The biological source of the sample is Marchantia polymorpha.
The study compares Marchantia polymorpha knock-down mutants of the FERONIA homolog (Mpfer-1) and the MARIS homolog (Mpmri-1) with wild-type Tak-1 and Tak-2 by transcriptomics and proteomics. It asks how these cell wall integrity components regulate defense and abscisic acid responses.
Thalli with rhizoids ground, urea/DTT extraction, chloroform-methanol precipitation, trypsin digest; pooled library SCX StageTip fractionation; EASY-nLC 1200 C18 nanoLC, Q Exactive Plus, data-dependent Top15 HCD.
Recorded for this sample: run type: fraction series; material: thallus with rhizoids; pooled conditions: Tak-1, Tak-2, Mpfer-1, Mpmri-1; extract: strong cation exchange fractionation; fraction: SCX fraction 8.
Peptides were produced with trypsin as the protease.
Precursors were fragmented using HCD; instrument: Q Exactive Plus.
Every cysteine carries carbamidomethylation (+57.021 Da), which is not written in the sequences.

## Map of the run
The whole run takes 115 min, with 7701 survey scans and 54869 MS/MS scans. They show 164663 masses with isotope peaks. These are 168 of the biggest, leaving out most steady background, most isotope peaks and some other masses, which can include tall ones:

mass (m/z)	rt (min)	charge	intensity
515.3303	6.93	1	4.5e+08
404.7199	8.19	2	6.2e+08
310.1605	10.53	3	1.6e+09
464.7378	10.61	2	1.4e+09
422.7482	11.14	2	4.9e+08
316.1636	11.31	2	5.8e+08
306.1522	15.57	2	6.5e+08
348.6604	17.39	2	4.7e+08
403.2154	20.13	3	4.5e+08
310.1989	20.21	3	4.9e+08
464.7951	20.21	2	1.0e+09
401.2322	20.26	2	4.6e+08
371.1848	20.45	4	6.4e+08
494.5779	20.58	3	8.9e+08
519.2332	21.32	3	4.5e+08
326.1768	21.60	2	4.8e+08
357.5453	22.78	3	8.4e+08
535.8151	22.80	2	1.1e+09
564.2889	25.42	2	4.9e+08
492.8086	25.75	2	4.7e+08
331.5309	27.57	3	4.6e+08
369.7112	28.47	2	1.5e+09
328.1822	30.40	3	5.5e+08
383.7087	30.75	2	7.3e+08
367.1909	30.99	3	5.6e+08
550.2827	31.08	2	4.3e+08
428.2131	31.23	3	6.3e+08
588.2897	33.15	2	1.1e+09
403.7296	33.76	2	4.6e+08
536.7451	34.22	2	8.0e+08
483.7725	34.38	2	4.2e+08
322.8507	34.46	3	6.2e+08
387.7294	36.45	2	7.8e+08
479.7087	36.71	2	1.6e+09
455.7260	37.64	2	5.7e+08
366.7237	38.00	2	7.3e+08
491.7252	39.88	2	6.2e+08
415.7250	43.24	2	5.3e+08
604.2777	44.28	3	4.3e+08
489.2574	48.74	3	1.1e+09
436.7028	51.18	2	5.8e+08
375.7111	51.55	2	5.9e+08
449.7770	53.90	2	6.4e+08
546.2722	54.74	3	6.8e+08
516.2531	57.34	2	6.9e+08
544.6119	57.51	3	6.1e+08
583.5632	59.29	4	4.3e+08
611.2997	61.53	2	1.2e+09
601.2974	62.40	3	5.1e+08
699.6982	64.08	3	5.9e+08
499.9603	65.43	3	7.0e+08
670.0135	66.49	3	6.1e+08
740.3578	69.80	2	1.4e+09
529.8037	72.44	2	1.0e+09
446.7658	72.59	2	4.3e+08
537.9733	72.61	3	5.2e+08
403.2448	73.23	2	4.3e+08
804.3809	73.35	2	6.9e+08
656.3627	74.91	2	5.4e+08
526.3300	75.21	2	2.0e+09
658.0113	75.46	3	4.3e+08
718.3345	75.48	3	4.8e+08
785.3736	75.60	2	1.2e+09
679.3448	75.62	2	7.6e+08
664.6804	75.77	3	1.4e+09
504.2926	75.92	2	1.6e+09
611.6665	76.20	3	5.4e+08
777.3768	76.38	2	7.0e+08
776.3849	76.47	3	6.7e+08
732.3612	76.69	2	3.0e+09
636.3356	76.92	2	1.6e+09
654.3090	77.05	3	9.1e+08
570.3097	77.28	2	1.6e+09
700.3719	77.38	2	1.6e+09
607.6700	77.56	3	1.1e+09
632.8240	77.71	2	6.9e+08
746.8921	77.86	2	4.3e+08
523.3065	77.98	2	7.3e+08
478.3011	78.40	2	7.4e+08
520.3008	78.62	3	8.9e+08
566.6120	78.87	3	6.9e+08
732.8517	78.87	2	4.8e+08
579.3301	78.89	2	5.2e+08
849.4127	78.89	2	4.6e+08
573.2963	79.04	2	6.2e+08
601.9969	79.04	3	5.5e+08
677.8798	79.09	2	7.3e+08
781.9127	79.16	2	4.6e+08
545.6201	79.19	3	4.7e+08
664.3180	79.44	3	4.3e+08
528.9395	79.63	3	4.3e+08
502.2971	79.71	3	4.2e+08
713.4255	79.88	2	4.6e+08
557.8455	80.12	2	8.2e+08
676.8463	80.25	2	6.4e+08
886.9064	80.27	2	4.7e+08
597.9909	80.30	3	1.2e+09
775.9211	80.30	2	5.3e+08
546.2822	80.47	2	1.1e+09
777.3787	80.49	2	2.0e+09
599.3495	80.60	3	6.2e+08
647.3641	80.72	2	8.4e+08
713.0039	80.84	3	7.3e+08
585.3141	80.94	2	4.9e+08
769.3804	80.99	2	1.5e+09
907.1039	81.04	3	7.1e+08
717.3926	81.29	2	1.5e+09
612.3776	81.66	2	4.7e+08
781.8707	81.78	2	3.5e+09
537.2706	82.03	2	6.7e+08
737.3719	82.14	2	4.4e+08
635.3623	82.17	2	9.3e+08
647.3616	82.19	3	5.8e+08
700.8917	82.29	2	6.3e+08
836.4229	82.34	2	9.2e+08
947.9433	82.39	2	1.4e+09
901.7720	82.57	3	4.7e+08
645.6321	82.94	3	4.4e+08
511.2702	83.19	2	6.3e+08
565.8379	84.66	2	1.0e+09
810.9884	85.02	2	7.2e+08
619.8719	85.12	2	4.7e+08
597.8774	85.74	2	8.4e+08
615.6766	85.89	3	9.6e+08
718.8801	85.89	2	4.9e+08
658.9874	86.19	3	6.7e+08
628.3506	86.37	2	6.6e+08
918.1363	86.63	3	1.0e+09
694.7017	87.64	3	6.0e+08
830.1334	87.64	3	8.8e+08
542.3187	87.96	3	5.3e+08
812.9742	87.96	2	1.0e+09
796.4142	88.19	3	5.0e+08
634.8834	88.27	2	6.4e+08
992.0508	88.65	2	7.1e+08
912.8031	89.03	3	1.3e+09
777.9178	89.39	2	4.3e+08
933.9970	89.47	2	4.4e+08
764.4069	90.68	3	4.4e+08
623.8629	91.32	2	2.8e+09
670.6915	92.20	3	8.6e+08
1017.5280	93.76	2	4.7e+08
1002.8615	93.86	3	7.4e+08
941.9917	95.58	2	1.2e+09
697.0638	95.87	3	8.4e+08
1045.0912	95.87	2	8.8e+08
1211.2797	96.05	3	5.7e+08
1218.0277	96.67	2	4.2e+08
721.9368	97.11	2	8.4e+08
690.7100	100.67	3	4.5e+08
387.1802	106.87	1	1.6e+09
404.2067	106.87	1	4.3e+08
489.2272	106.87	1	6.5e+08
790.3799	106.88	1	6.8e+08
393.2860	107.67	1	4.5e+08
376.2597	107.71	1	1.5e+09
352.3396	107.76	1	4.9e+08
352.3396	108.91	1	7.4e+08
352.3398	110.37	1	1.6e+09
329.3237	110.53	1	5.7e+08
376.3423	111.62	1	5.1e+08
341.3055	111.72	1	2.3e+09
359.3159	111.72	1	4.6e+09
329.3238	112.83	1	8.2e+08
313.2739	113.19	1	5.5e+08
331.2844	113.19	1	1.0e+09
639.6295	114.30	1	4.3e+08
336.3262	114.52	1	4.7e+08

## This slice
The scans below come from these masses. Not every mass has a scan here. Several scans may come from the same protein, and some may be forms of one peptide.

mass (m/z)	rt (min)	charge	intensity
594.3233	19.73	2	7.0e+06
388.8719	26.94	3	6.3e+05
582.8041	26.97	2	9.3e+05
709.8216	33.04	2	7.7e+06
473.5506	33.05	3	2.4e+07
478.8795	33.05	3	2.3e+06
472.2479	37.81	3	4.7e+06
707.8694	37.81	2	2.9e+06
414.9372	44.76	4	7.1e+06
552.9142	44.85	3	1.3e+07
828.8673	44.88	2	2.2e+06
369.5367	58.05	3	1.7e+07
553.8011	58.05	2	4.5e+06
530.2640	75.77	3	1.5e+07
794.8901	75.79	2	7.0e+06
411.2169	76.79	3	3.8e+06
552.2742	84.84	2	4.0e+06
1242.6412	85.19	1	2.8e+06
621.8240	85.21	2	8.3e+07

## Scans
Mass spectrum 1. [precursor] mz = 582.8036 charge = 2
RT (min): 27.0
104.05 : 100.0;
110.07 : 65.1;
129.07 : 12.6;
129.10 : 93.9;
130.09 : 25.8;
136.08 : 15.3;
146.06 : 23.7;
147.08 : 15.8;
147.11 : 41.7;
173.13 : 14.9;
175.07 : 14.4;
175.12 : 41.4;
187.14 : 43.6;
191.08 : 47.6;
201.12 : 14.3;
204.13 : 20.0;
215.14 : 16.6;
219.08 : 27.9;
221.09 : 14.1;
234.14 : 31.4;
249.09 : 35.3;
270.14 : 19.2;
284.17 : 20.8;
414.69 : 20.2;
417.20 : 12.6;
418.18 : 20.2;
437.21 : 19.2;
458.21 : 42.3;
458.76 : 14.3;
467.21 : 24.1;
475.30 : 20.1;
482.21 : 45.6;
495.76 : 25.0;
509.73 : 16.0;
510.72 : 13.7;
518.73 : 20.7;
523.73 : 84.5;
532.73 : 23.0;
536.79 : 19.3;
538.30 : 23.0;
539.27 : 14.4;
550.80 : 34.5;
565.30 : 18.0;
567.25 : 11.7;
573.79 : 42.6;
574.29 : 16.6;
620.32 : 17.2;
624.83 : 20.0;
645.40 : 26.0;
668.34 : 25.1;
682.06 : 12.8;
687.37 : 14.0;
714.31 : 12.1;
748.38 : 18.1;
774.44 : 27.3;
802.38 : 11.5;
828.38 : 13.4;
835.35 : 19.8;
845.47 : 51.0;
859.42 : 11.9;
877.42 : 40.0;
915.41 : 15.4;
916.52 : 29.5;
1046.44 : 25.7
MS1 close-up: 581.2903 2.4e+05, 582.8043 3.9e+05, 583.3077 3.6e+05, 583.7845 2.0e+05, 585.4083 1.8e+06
Ion assignments: 104.05 is imm M; 175.12 is y1+; 221.09 is a2+; 249.09 is b2+; 458.76 is y9++; 475.30 is y4+; 550.80 is precursor-CH4SO++; 573.79 is precursor-H2O++; 574.29 is precursor-NH3++; 645.40 is y6+; 774.44 is y7+; 845.47 is y8+; 916.52 is y9+
Call: M(+15.99)TAAEAVATKR
Confidence: confident, 98%
Could also be: none
Source protein: Lipoxygenase (AXG93_2507s1220, A0A176W5K5)

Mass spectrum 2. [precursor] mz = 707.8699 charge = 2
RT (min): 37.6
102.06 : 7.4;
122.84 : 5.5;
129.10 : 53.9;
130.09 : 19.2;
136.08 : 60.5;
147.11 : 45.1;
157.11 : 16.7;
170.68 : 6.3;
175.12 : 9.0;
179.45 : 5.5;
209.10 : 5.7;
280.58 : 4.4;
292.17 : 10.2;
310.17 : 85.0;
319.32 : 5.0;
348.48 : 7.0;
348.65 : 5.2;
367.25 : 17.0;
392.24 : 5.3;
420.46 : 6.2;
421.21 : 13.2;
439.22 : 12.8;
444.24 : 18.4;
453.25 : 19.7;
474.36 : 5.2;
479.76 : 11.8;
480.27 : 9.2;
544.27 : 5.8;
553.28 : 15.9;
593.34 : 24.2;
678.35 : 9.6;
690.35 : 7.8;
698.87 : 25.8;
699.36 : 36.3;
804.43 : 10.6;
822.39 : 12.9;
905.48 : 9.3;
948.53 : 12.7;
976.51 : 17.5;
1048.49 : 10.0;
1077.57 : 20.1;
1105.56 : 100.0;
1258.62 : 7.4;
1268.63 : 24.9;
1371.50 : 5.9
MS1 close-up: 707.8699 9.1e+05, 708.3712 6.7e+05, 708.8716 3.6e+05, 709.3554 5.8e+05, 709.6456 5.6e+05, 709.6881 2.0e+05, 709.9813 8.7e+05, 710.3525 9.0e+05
Ion assignments: 102.06 is imm E; 129.10 is y1-H2O+; 130.09 is y1-NH3+; 136.08 is imm Y; 147.11 is y1+; 292.17 is y2-H2O+; 310.17 is y2+; 367.25 is b3+; 421.21 is y3-H2O+; 439.22 is y3+; 444.24 is b8-H2O++; 453.25 is b8++; 479.76 is b9-H2O++; 544.27 is b10-H2O++; 553.28 is b10++; 593.34 is b5+; 698.87 is precursor-H2O++; 699.36 is precursor-NH3++; 804.43 is b7+; 822.39 is y7+; 905.48 is b8+; 948.53 is a9+; 976.51 is b9+; 1048.49 is y9+; 1077.57 is a10+; 1105.56 is b10+; 1258.62 is y11+; 1268.63 is b11+
Call: RPIPEPNTAEYK
Confidence: confident, 99%
Could also be: none
Source protein: Lipoxygenase (AXG93_2507s1220, A0A176W5K5)

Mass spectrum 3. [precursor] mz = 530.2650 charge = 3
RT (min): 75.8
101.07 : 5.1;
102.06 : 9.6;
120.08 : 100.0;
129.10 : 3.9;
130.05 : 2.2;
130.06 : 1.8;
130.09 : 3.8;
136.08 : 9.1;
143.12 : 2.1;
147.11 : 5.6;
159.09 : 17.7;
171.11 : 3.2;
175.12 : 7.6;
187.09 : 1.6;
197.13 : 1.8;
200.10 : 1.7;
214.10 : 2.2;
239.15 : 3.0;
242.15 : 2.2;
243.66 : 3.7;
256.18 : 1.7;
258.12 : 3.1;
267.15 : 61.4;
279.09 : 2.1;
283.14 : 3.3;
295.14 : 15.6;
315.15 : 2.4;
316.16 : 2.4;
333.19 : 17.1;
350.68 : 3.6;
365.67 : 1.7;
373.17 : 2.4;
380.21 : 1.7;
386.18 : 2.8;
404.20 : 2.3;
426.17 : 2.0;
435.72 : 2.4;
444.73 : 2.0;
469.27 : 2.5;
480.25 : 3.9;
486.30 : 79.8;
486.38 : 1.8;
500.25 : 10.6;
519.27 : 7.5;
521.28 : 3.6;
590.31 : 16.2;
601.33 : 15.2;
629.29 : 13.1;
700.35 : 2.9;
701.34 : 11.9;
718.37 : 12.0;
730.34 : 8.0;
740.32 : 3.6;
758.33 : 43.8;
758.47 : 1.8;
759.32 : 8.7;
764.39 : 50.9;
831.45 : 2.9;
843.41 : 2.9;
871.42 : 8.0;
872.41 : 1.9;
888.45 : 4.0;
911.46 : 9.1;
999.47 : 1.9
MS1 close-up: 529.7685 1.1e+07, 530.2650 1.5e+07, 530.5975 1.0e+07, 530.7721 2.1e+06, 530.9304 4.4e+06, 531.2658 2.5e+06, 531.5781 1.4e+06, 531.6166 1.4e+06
Ion assignments: 101.07 is imm Q; 102.06 is imm E; 120.08 is b2-NH3++; 129.10 is y1-H2O+; 130.09 is y1-NH3+; 147.11 is y1+; 159.09 is imm W; 200.10 is int. QA; 239.15 is b2-NH3+; 242.15 is int. LQ; 256.18 is b2+; 258.12 is int. AW; 315.15 is b5++; 316.16 is y2-NH3+; 333.19 is y2+; 373.17 is int. WW; 386.18 is int. QAW; 500.25 is b4+; 519.27 is y3+; 590.31 is y4+; 629.29 is b5+; 701.34 is y5-NH3+; 718.37 is y5+; 730.34 is a6+; 740.32 is b6-H2O+; 758.33 is b6+; 831.45 is y6+; 871.42 is b7+; 999.47 is b8+
Call: VREDEELQAWWK
Confidence: confident, 99%
Could also be: none
Source protein: Lipoxygenase (AXG93_2507s1220, A0A176W5K5)

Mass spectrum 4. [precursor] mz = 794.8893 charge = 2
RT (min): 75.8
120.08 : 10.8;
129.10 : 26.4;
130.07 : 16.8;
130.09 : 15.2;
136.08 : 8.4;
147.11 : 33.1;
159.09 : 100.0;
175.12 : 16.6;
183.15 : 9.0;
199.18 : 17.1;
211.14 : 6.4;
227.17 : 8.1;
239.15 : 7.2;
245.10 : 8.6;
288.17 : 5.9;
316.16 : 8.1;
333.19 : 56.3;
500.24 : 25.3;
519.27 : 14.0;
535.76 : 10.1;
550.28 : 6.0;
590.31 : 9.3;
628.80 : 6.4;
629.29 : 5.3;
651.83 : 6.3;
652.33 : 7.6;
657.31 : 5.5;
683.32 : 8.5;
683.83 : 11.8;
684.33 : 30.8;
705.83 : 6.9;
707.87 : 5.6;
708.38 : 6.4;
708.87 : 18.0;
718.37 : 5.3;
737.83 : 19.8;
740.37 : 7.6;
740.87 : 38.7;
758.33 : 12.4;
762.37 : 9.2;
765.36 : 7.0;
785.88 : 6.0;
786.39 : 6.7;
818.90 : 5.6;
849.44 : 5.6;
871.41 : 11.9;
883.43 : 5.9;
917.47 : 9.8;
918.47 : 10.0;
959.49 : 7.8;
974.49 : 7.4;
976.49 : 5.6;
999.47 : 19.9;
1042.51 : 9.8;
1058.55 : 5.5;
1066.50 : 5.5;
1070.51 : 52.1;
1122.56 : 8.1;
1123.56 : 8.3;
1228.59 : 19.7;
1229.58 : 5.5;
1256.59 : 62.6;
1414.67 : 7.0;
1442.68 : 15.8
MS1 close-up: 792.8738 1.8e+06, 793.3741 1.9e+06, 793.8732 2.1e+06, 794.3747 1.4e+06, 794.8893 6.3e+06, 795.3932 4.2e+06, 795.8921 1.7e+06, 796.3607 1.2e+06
The same neutral mass as scan 3, at another charge and at about the same time. Shared peaks include that scan's b6+, b7+, b8+, y1+, y2+, y3+, y4+ and y5+.
Ion assignments: 129.10 is y1-H2O+; 130.09 is y1-NH3+; 147.11 is y1+; 159.09 is imm W; 239.15 is b2-NH3+; 316.16 is y2-NH3+; 333.19 is y2+; 500.24 is b4+; 519.27 is y3+; 535.76 is b9++; 590.31 is y4+; 628.80 is b10++; 629.29 is b5+; 718.37 is y5+; 758.33 is b6+; 785.88 is precursor-H2O++; 786.39 is precursor-NH3++; 871.41 is b7+; 999.47 is b8+; 1042.51 is a9+; 1070.51 is b9+; 1228.59 is a10+; 1256.59 is b10+; 1414.67 is a11+; 1442.68 is b11+
Call: VREDEELQAWWK
Confidence: confident, 99%
Could also be: none
Source protein: Lipoxygenase (AXG93_2507s1220, A0A176W5K5)

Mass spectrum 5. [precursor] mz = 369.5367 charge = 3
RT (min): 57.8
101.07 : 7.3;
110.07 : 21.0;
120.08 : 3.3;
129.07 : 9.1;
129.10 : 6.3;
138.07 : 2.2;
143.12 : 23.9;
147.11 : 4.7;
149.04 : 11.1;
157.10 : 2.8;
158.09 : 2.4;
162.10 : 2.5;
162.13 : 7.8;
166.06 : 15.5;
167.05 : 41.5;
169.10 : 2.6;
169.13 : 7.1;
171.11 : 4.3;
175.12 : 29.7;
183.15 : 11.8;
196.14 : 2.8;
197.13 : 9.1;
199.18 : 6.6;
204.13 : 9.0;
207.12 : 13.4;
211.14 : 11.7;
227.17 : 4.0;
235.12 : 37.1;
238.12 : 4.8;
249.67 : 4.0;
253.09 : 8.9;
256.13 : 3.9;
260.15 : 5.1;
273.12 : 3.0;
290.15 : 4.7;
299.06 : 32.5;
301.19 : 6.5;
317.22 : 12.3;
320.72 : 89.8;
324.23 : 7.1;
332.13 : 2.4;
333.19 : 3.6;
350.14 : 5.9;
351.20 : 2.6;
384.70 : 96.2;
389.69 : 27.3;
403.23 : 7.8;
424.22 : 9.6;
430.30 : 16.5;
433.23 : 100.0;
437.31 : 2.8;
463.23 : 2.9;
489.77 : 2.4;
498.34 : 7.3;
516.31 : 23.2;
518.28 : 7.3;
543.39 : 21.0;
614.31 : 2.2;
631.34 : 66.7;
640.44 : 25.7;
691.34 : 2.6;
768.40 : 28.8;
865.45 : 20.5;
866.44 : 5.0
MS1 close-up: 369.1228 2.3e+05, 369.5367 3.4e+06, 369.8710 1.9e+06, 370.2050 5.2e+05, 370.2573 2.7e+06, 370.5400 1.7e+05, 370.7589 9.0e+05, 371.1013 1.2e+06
Ion assignments: 101.07 is a2+; 110.07 is imm H; 129.07 is b2+; 143.12 is int. GL-CO; 158.09 is y1-NH3+; 171.11 is int. GL; 175.12 is y1+; 183.15 is int. LP-CO; 199.18 is int. LL-CO; 207.12 is int. PH-CO; 211.14 is int. LP; 227.17 is int. LL; 235.12 is int. PH; 253.09 is int. HD; 273.12 is y2-NH3+; 290.15 is y2+; 350.14 is int. PHD; 384.70 is y6++; 403.23 is y3+; 424.22 is y7-H2O++; 433.23 is y7++; 463.23 is int. LPHD; 489.77 is y8++; 516.31 is y4+; 518.28 is y9++; 614.31 is y5-NH3+; 631.34 is y5+; 691.34 is int. PHDLLD; 768.40 is y6+; 865.45 is y7+
Call: AGLPHDLLDR
Confidence: confident, 99%
Could also be: none
Source protein: Lipoxygenase (AXG93_2507s1220, A0A176W5K5)

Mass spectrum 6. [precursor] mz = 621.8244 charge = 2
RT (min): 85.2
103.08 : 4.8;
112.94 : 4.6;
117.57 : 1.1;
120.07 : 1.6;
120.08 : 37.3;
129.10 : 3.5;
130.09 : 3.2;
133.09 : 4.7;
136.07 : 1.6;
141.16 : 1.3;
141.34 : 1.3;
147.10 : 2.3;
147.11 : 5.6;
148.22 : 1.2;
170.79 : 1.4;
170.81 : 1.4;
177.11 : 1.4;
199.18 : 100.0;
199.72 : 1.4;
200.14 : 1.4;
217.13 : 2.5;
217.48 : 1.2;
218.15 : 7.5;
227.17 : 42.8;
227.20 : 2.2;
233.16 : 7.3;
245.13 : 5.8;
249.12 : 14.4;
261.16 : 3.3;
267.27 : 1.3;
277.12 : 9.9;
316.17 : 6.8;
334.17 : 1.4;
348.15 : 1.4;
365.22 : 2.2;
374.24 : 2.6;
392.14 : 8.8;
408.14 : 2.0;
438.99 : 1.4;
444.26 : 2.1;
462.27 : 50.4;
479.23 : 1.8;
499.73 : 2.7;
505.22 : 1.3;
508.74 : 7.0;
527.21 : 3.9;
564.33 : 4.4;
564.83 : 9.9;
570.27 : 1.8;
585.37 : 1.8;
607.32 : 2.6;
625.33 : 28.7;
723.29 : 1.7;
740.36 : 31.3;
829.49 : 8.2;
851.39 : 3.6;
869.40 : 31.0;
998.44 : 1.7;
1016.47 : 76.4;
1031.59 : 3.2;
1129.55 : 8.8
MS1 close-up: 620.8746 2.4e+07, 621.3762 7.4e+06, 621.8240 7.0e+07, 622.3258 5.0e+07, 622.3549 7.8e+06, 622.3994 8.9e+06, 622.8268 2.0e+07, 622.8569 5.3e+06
Ion assignments: 120.08 is imm F; 129.10 is y1-H2O+; 130.09 is y1-NH3+; 136.07 is imm Y; 147.11 is y1+; 199.18 is a2+; 200.14 is y2-H2O+; 217.13 is int. PF-CO; 218.15 is y2+; 227.17 is b2+; 233.16 is int. LF-CO; 245.13 is int. PF; 249.12 is int. FE-CO; 261.16 is int. LF; 277.12 is int. FE; 316.17 is int. PFA; 365.22 is y3+; 374.24 is b3+; 392.14 is int. FED; 408.14 is int. EDY; 444.26 is y4-H2O+; 462.27 is y4+; 479.23 is int. YPFA; 499.73 is y8-H2O++; 508.74 is y8++; 625.33 is y5+; 740.36 is y6+; 851.39 is y7-H2O+; 869.40 is y7+; 1016.47 is y8+; 1129.55 is y9+
Call: LLFEDYPFAK
Confidence: confident, 99%
Could also be: none
Source protein: Lipoxygenase (AXG93_2507s1220, A0A176W5K5)

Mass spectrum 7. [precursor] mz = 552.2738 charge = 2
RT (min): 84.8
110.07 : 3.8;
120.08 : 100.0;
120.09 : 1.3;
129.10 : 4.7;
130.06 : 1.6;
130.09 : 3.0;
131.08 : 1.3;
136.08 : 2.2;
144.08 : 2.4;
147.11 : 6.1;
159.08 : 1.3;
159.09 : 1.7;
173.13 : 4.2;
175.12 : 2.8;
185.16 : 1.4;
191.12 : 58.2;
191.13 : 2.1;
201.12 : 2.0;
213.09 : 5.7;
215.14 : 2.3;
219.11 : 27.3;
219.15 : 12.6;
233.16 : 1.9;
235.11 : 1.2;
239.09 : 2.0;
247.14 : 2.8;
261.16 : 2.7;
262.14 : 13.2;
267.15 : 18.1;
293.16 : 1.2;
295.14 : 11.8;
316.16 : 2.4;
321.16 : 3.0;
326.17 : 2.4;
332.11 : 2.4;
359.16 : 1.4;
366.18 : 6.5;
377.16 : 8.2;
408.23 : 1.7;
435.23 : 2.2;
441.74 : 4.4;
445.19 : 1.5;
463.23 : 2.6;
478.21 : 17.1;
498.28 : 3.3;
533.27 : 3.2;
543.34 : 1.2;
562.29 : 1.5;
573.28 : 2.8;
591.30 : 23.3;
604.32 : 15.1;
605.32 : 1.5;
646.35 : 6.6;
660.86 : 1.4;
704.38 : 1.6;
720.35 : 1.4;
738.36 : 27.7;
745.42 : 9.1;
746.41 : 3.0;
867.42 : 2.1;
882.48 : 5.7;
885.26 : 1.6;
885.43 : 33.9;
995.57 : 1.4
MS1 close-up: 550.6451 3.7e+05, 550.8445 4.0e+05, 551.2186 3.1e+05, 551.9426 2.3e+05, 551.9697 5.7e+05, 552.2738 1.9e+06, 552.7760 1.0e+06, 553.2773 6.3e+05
Ion assignments: 120.08 is imm F; 129.10 is y1-H2O+; 130.09 is y1-NH3+; 147.11 is y1+; 191.12 is a2+; 215.14 is int. LT; 219.11 is b2+; 233.16 is int. FL-CO; 261.16 is int. FL; 262.14 is y2+; 267.15 is int. FF-CO; 295.14 is int. FF; 332.11 is int. TDD; 359.16 is y3-H2O+; 366.18 is b3+; 377.16 is y3+; 408.23 is int. FFL; 445.19 is int. LTDD; 478.21 is y4+; 573.28 is y5-H2O+; 591.30 is y5+; 720.35 is y6-H2O+; 738.36 is y6+; 867.42 is y7-H2O+; 885.43 is y7+
Call: AFFFLTDDK
Confidence: confident, 99%
Could also be: none
Source protein: Lipoxygenase (AXG93_2507s1220, A0A176W5K5)

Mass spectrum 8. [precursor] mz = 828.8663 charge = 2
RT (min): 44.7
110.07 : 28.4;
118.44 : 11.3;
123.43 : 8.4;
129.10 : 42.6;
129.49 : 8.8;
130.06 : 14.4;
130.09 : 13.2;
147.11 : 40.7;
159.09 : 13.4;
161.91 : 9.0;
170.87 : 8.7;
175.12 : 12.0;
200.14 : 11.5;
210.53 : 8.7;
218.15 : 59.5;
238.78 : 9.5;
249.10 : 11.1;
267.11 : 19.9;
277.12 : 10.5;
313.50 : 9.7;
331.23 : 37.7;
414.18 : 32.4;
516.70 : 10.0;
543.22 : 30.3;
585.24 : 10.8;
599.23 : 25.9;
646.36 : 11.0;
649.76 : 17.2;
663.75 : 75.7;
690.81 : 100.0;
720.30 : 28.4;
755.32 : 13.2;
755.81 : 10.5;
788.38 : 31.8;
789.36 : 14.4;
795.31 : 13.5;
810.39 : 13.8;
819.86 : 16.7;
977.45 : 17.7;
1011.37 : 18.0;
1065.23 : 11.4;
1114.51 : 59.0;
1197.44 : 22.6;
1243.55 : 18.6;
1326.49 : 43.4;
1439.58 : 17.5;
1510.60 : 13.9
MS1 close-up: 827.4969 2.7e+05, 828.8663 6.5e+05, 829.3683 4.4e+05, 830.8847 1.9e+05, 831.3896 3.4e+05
Ion assignments: 110.07 is imm H; 129.10 is y1-H2O+; 130.09 is y1-NH3+; 147.11 is y1+; 159.09 is imm W; 200.14 is y2-H2O+; 218.15 is y2+; 249.10 is int. EH-H2O; 267.11 is int. EH; 277.12 is b2+; 331.23 is y3+; 414.18 is b3+; 543.22 is b4+; 599.23 is b9++; 646.36 is y5+; 663.75 is b10++; 690.81 is y11++; 720.30 is b11++; 755.32 is y12++; 755.81 is b12++; 795.31 is b6+; 819.86 is precursor-H2O++; 977.45 is y8+; 1011.37 is b8+; 1114.51 is y9+; 1197.44 is b9+; 1243.55 is y10+; 1326.49 is b10+; 1439.58 is b11+; 1510.60 is b12+
Call: FEHEHDSEWELAK
Confidence: confident, 99%
Could also be: none
Source protein: Lipoxygenase (AXG93_2507s1220, A0A176W5K5)

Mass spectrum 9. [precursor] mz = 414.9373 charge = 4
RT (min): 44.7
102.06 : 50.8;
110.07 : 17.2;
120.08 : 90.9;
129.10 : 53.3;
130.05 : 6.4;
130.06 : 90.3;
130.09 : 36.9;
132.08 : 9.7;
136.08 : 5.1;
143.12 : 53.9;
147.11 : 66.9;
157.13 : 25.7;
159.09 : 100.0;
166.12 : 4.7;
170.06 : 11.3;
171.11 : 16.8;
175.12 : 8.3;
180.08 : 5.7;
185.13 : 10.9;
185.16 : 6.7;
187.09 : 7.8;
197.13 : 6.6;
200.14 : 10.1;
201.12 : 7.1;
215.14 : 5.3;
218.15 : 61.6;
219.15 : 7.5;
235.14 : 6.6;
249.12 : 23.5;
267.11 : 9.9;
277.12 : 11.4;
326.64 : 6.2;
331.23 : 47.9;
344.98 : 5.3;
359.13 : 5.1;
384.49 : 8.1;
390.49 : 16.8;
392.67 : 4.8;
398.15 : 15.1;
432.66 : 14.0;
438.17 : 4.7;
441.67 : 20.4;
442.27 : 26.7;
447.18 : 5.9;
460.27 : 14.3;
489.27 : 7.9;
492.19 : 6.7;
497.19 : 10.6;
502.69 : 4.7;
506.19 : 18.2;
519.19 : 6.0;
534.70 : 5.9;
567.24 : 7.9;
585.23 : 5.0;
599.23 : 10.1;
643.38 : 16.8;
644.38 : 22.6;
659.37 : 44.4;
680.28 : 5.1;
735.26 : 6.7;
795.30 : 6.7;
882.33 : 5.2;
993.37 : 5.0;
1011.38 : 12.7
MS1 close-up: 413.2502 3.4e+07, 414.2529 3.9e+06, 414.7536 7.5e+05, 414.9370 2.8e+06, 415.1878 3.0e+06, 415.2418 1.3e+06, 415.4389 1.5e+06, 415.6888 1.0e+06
The same neutral mass as scan 8, at another charge and at about the same time. Shared peaks include scan 8's b2+, b6+, b8+, b9++, y1+, y2+ and y3+.
Ion assignments: 102.06 is imm E; 110.07 is imm H; 120.08 is imm F; 129.10 is y1-H2O+; 130.09 is y1-NH3+; 147.11 is y1+; 157.13 is int. LA-CO; 159.09 is imm W; 166.12 is y3++; 185.13 is int. LA; 200.14 is y2-H2O+; 201.12 is y2-NH3+; 218.15 is y2+; 249.12 is a2+; 267.11 is int. EH; 277.12 is b2+; 331.23 is y3+; 398.15 is b6++; 432.66 is b7-H2O++; 441.67 is b7++; 442.27 is y4-H2O+; 460.27 is y4+; 497.19 is b8-H2O++; 506.19 is b8++; 519.19 is int. HEHD; 599.23 is b9++; 680.28 is b5+; 795.30 is b6+; 882.33 is b7+; 993.37 is b8-H2O+; 1011.38 is b8+
Call: FEHEHDSEWELAK
Confidence: confident, 99%
Could also be: none
Source protein: Lipoxygenase (AXG93_2507s1220, A0A176W5K5)

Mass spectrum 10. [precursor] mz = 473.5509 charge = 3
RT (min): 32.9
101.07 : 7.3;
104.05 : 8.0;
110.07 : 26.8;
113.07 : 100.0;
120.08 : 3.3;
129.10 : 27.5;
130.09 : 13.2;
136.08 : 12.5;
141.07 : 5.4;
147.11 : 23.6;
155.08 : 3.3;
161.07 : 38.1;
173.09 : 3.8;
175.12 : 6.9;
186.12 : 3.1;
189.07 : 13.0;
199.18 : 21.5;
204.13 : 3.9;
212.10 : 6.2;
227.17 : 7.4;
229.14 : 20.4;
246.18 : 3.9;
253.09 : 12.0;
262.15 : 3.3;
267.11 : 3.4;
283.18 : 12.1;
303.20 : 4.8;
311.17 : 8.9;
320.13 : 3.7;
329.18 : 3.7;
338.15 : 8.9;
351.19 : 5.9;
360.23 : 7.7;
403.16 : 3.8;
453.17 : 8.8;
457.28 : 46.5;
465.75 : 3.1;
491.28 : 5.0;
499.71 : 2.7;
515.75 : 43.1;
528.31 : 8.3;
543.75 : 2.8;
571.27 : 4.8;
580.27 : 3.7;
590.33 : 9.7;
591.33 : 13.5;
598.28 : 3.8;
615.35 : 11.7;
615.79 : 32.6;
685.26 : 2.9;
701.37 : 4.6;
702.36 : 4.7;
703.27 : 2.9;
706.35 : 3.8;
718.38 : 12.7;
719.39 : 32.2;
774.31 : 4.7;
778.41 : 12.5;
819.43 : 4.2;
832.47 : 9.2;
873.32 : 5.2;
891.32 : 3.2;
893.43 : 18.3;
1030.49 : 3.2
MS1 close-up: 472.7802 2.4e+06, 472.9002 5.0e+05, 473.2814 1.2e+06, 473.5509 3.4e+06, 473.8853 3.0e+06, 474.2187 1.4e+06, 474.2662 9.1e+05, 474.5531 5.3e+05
Ion assignments: 104.05 is imm M; 110.07 is imm H; 129.10 is y1-H2O+; 130.09 is y1-NH3+; 136.08 is imm Y; 147.11 is y1+; 155.08 is int. PG; 161.07 is a2+; 189.07 is b2+; 212.10 is int. PGG; 229.14 is y5++; 246.18 is y2+; 253.09 is int. HD; 267.11 is int. EH; 303.20 is y3+; 311.17 is int. PGGV; 320.13 is int. AEH-H2O; 338.15 is int. AEH; 360.23 is y4+; 453.17 is int. AEHD; 457.28 is y5+; 515.75 is y10++; 528.31 is y6+; 571.27 is y11-H2O++; 580.27 is y11++; 615.35 is y7+; 615.79 is y12++; 778.41 is y8+; 873.32 is b8-H2O+; 891.32 is b8+; 893.43 is y9+; 1030.49 is y10+
Call: GMAEHDYSAPGGVK
Confidence: confident, 99%
Could also be: none
Source protein: Lipoxygenase (AXG93_2507s1220, A0A176W5K5)

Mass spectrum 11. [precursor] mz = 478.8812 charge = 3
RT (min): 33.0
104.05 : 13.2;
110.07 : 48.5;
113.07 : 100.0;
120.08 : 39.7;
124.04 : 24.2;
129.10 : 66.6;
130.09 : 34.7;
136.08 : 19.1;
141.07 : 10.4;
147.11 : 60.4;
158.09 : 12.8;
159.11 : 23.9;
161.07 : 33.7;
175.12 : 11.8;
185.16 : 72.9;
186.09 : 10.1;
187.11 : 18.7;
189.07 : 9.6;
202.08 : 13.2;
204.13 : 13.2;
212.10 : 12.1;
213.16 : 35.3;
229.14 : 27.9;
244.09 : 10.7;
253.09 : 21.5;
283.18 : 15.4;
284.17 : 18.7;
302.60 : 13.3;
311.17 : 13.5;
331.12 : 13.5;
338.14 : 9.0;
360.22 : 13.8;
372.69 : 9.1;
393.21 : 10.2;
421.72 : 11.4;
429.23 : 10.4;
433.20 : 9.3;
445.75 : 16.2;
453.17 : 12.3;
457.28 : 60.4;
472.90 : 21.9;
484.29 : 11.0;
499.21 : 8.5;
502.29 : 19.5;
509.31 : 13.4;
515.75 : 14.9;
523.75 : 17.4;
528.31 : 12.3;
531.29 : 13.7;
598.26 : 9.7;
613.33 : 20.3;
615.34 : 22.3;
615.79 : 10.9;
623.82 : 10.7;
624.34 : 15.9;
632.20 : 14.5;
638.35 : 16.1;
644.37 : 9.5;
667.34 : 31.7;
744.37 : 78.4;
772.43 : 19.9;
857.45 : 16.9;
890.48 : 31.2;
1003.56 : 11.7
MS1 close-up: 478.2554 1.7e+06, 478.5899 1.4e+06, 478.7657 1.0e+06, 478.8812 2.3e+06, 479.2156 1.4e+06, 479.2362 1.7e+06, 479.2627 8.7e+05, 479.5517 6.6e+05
Relative to scan 10, this peptide measures about 15.99 Da heavier. Shared peaks include that scan's y1+, y4+, y5+, y5++, y6+, y7+, y10++ and y12++.
Ion assignments: 104.05 is imm M; 110.07 is imm H; 129.10 is y1-H2O+; 130.09 is y1-NH3+; 136.08 is imm Y; 141.07 is b2-CH4SO+; 147.11 is y1+; 212.10 is b3-CH4SO+; 229.14 is y5++; 311.17 is int. PGGV; 338.14 is int. AEH; 360.22 is y4+; 453.17 is int. AEHD; 457.28 is y5+; 515.75 is y10++; 528.31 is y6+; 615.34 is y7+; 615.79 is y12++
Call: GM(+15.99)AEHDYSAPGGVK
Confidence: confident, 99%
Could also be: none
Source protein: Lipoxygenase (AXG93_2507s1220, A0A176W5K5)
Likely co-fragmented peptide: VLMESIHK (2+, m/z 478.77): 213.16 is b2+; 284.17 is y2+; 484.29 is y4+; 613.33 is y5+; 744.37 is y6+; 857.45 is y7+

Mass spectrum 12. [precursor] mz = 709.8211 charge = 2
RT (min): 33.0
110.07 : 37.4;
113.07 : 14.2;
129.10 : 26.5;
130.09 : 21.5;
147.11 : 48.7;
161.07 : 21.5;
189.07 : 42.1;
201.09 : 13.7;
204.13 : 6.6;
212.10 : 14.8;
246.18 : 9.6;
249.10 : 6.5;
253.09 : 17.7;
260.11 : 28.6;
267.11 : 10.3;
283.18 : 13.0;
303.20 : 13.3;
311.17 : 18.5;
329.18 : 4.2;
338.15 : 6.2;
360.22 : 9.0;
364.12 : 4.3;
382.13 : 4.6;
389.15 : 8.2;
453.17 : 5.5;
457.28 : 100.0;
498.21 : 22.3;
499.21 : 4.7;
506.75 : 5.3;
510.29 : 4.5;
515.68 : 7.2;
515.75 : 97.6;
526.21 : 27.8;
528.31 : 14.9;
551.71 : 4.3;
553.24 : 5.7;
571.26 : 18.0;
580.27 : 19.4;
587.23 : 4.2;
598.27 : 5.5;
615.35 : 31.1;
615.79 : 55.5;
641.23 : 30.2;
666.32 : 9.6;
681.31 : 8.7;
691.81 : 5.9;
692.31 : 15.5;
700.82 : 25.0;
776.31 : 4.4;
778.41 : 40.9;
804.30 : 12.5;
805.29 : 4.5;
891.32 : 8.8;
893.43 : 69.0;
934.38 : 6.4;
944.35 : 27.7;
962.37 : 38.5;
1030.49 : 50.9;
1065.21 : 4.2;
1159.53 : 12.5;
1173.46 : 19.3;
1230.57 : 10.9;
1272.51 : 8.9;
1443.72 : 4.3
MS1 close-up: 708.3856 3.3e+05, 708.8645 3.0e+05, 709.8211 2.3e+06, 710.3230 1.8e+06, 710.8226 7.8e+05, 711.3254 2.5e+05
Same neutral mass as scan 10, in a different charge state and at about the same time. The peaks in common include scan 10's y6+, y7+, y8+, y9+, y10+, y10++, y11++ and y12++.
Ion assignments: 110.07 is imm H; 129.10 is y1-H2O+; 130.09 is y1-NH3+; 147.11 is y1+; 161.07 is a2+; 189.07 is b2+; 201.09 is int. AE; 212.10 is int. PGG; 246.18 is y2+; 249.10 is int. EH-H2O; 253.09 is int. HD; 260.11 is b3+; 267.11 is int. EH; 303.20 is y3+; 311.17 is int. PGGV; 338.15 is int. AEH; 360.22 is y4+; 364.12 is int. EHD-H2O; 382.13 is int. EHD; 389.15 is b4+; 453.17 is int. AEHD; 457.28 is y5+; 498.21 is a5+; 506.75 is y10-H2O++; 515.75 is y10++; 526.21 is b5+; 528.31 is y6+; 571.26 is y11-H2O++; 580.27 is y11++; 587.23 is b12++; 615.35 is y7+; 615.79 is y12++; 641.23 is b6+; 681.31 is y13++; 700.82 is precursor-H2O++; 776.31 is a7+; 778.41 is y8+; 804.30 is b7+; 891.32 is b8+; 893.43 is y9+; 944.35 is b9-H2O+; 962.37 is b9+; 1030.49 is y10+; 1159.53 is y11+; 1173.46 is b12+; 1230.57 is y12+
Call: GMAEHDYSAPGGVK
Confidence: confident, 99%
Could also be: none
Source protein: Lipoxygenase (AXG93_2507s1220, A0A176W5K5)

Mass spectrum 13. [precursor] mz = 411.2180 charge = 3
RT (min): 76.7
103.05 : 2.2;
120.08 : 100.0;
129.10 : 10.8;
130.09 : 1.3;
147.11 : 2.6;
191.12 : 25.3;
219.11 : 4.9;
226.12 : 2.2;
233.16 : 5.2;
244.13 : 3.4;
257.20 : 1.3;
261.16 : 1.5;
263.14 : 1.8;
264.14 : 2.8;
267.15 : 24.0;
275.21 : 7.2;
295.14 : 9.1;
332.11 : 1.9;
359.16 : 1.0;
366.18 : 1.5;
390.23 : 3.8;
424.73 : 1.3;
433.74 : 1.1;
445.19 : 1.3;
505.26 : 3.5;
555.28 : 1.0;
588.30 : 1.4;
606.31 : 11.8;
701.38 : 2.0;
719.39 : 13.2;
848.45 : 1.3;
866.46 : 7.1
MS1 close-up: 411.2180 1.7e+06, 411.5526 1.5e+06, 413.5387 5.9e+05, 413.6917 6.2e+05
Compared with scan 7, this peptide measures about 128.10 Da heavier. The peaks in common include that scan's b2+, b3+ and y1+. Shifted by that mass: that scan's y2+ to 390.23 (y3+ here), y3+ to 505.26 (y4+ here), y4+ to 606.31 (y5+ here), y5+ to 719.39 (y6+ here), y6+ to 866.46 (y7+ here).
Ion assignments: 120.08 is imm F; 129.10 is y1-H2O+; 130.09 is y1-NH3+; 147.11 is y1+; 191.12 is a2+; 219.11 is b2+; 233.16 is int. FL-CO; 244.13 is y4-H2O++; 257.20 is y2-H2O+; 261.16 is int. FL; 275.21 is y2+; 295.14 is y5-NH3++; 332.11 is int. TDD; 359.16 is int. DDK; 366.18 is b3+; 390.23 is y3+; 424.73 is y7-H2O++; 433.74 is y7++; 445.19 is int. LTDD; 505.26 is y4+; 588.30 is y5-H2O+; 606.31 is y5+; 701.38 is y6-H2O+; 719.39 is y6+; 848.45 is y7-H2O+; 866.46 is y7+
Call: AFFFLTDDKK
Confidence: confident, 99%
Could also be: none
Source protein: Lipoxygenase (AXG93_2507s1220, A0A176W5K5)

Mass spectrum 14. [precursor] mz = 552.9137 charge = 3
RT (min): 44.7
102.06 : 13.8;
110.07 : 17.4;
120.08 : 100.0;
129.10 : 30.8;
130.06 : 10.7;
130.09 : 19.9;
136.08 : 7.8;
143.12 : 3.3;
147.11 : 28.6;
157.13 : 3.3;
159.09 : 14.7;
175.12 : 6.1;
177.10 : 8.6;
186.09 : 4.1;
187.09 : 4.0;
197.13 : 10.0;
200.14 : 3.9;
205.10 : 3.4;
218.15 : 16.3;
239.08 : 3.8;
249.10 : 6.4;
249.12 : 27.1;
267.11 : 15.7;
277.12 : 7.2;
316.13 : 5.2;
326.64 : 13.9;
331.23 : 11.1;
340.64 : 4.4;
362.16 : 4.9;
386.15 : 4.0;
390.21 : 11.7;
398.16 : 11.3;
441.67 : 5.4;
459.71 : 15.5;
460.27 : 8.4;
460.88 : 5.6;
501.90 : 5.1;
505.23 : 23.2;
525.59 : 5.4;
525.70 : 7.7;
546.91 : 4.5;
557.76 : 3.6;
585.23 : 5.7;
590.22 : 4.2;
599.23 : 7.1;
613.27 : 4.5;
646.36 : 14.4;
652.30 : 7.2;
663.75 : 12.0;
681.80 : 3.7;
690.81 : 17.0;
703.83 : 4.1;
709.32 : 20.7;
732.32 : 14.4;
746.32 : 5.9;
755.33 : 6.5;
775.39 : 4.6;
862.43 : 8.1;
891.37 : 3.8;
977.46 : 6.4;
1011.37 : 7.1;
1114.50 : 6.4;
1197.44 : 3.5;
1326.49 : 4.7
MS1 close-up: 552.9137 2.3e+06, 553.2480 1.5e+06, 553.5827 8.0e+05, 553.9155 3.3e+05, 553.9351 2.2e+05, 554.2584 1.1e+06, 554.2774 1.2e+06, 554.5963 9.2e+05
The same neutral mass as scan 9, in a different charge state and at about the same time. Shared peaks include that scan's b6++, b7++, b8+, b9++, y1+, y2+, y3+ and y4+.
Ion assignments: 102.06 is imm E; 110.07 is imm H; 120.08 is imm F; 129.10 is y1-H2O+; 130.09 is y1-NH3+; 147.11 is y1+; 159.09 is imm W; 200.14 is y2-H2O+; 218.15 is y2+; 249.10 is int. EH-H2O; 249.12 is a2+; 267.11 is int. EH; 277.12 is b2+; 316.13 is int. EW; 331.23 is y3+; 340.64 is b5++; 398.16 is b6++; 441.67 is b7++; 460.27 is y4+; 460.88 is y11+++; 546.91 is precursor-H2O+++; 557.76 is y9++; 599.23 is b9++; 613.27 is y10-H2O++; 646.36 is y5+; 663.75 is b10++; 681.80 is y11-H2O++; 690.81 is y11++; 746.32 is y12-H2O++; 755.33 is y12++; 775.39 is y6+; 862.43 is y7+; 977.46 is y8+; 1011.37 is b8+; 1114.50 is y9+; 1197.44 is b9+; 1326.49 is b10+
Call: FEHEHDSEWELAK
Confidence: confident, 99%
Could also be: none
Source protein: Lipoxygenase (AXG93_2507s1220, A0A176W5K5)

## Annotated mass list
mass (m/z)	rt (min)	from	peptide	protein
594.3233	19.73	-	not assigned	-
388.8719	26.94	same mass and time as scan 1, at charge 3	M(+15.99)TAAEAVATKR	Lipoxygenase (A0A176W5K5)
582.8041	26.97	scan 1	M(+15.99)TAAEAVATKR	Lipoxygenase (A0A176W5K5)
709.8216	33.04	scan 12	GMAEHDYSAPGGVK	Lipoxygenase (A0A176W5K5)
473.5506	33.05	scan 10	GMAEHDYSAPGGVK	Lipoxygenase (A0A176W5K5)
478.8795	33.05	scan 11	GM(+15.99)AEHDYSAPGGVK	Lipoxygenase (A0A176W5K5)
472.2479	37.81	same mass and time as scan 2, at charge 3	RPIPEPNTAEYK	Lipoxygenase (A0A176W5K5)
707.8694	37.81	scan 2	RPIPEPNTAEYK	Lipoxygenase (A0A176W5K5)
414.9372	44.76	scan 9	FEHEHDSEWELAK	Lipoxygenase (A0A176W5K5)
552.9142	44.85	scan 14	FEHEHDSEWELAK	Lipoxygenase (A0A176W5K5)
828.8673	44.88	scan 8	FEHEHDSEWELAK	Lipoxygenase (A0A176W5K5)
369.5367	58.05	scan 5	AGLPHDLLDR	Lipoxygenase (A0A176W5K5)
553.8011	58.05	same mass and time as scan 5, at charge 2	AGLPHDLLDR	Lipoxygenase (A0A176W5K5)
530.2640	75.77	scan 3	VREDEELQAWWK	Lipoxygenase (A0A176W5K5)
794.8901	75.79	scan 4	VREDEELQAWWK	Lipoxygenase (A0A176W5K5)
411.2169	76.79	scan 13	AFFFLTDDKK	Lipoxygenase (A0A176W5K5)
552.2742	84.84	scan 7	AFFFLTDDK	Lipoxygenase (A0A176W5K5)
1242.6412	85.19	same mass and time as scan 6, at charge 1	LLFEDYPFAK	Lipoxygenase (A0A176W5K5)
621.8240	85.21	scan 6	LLFEDYPFAK	Lipoxygenase (A0A176W5K5)

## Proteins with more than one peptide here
- Scans 1, 2, 3, 4, 5, 6, 7, 8, 9, 10, 11, 12, 13 and 14: 9 peptides of Lipoxygenase (AXG93_2507s1220, A0A176W5K5). These scans cover residues 522-532, 572-581, 611-623, 722-755, 782-793 and 856-867 of its 985 residues.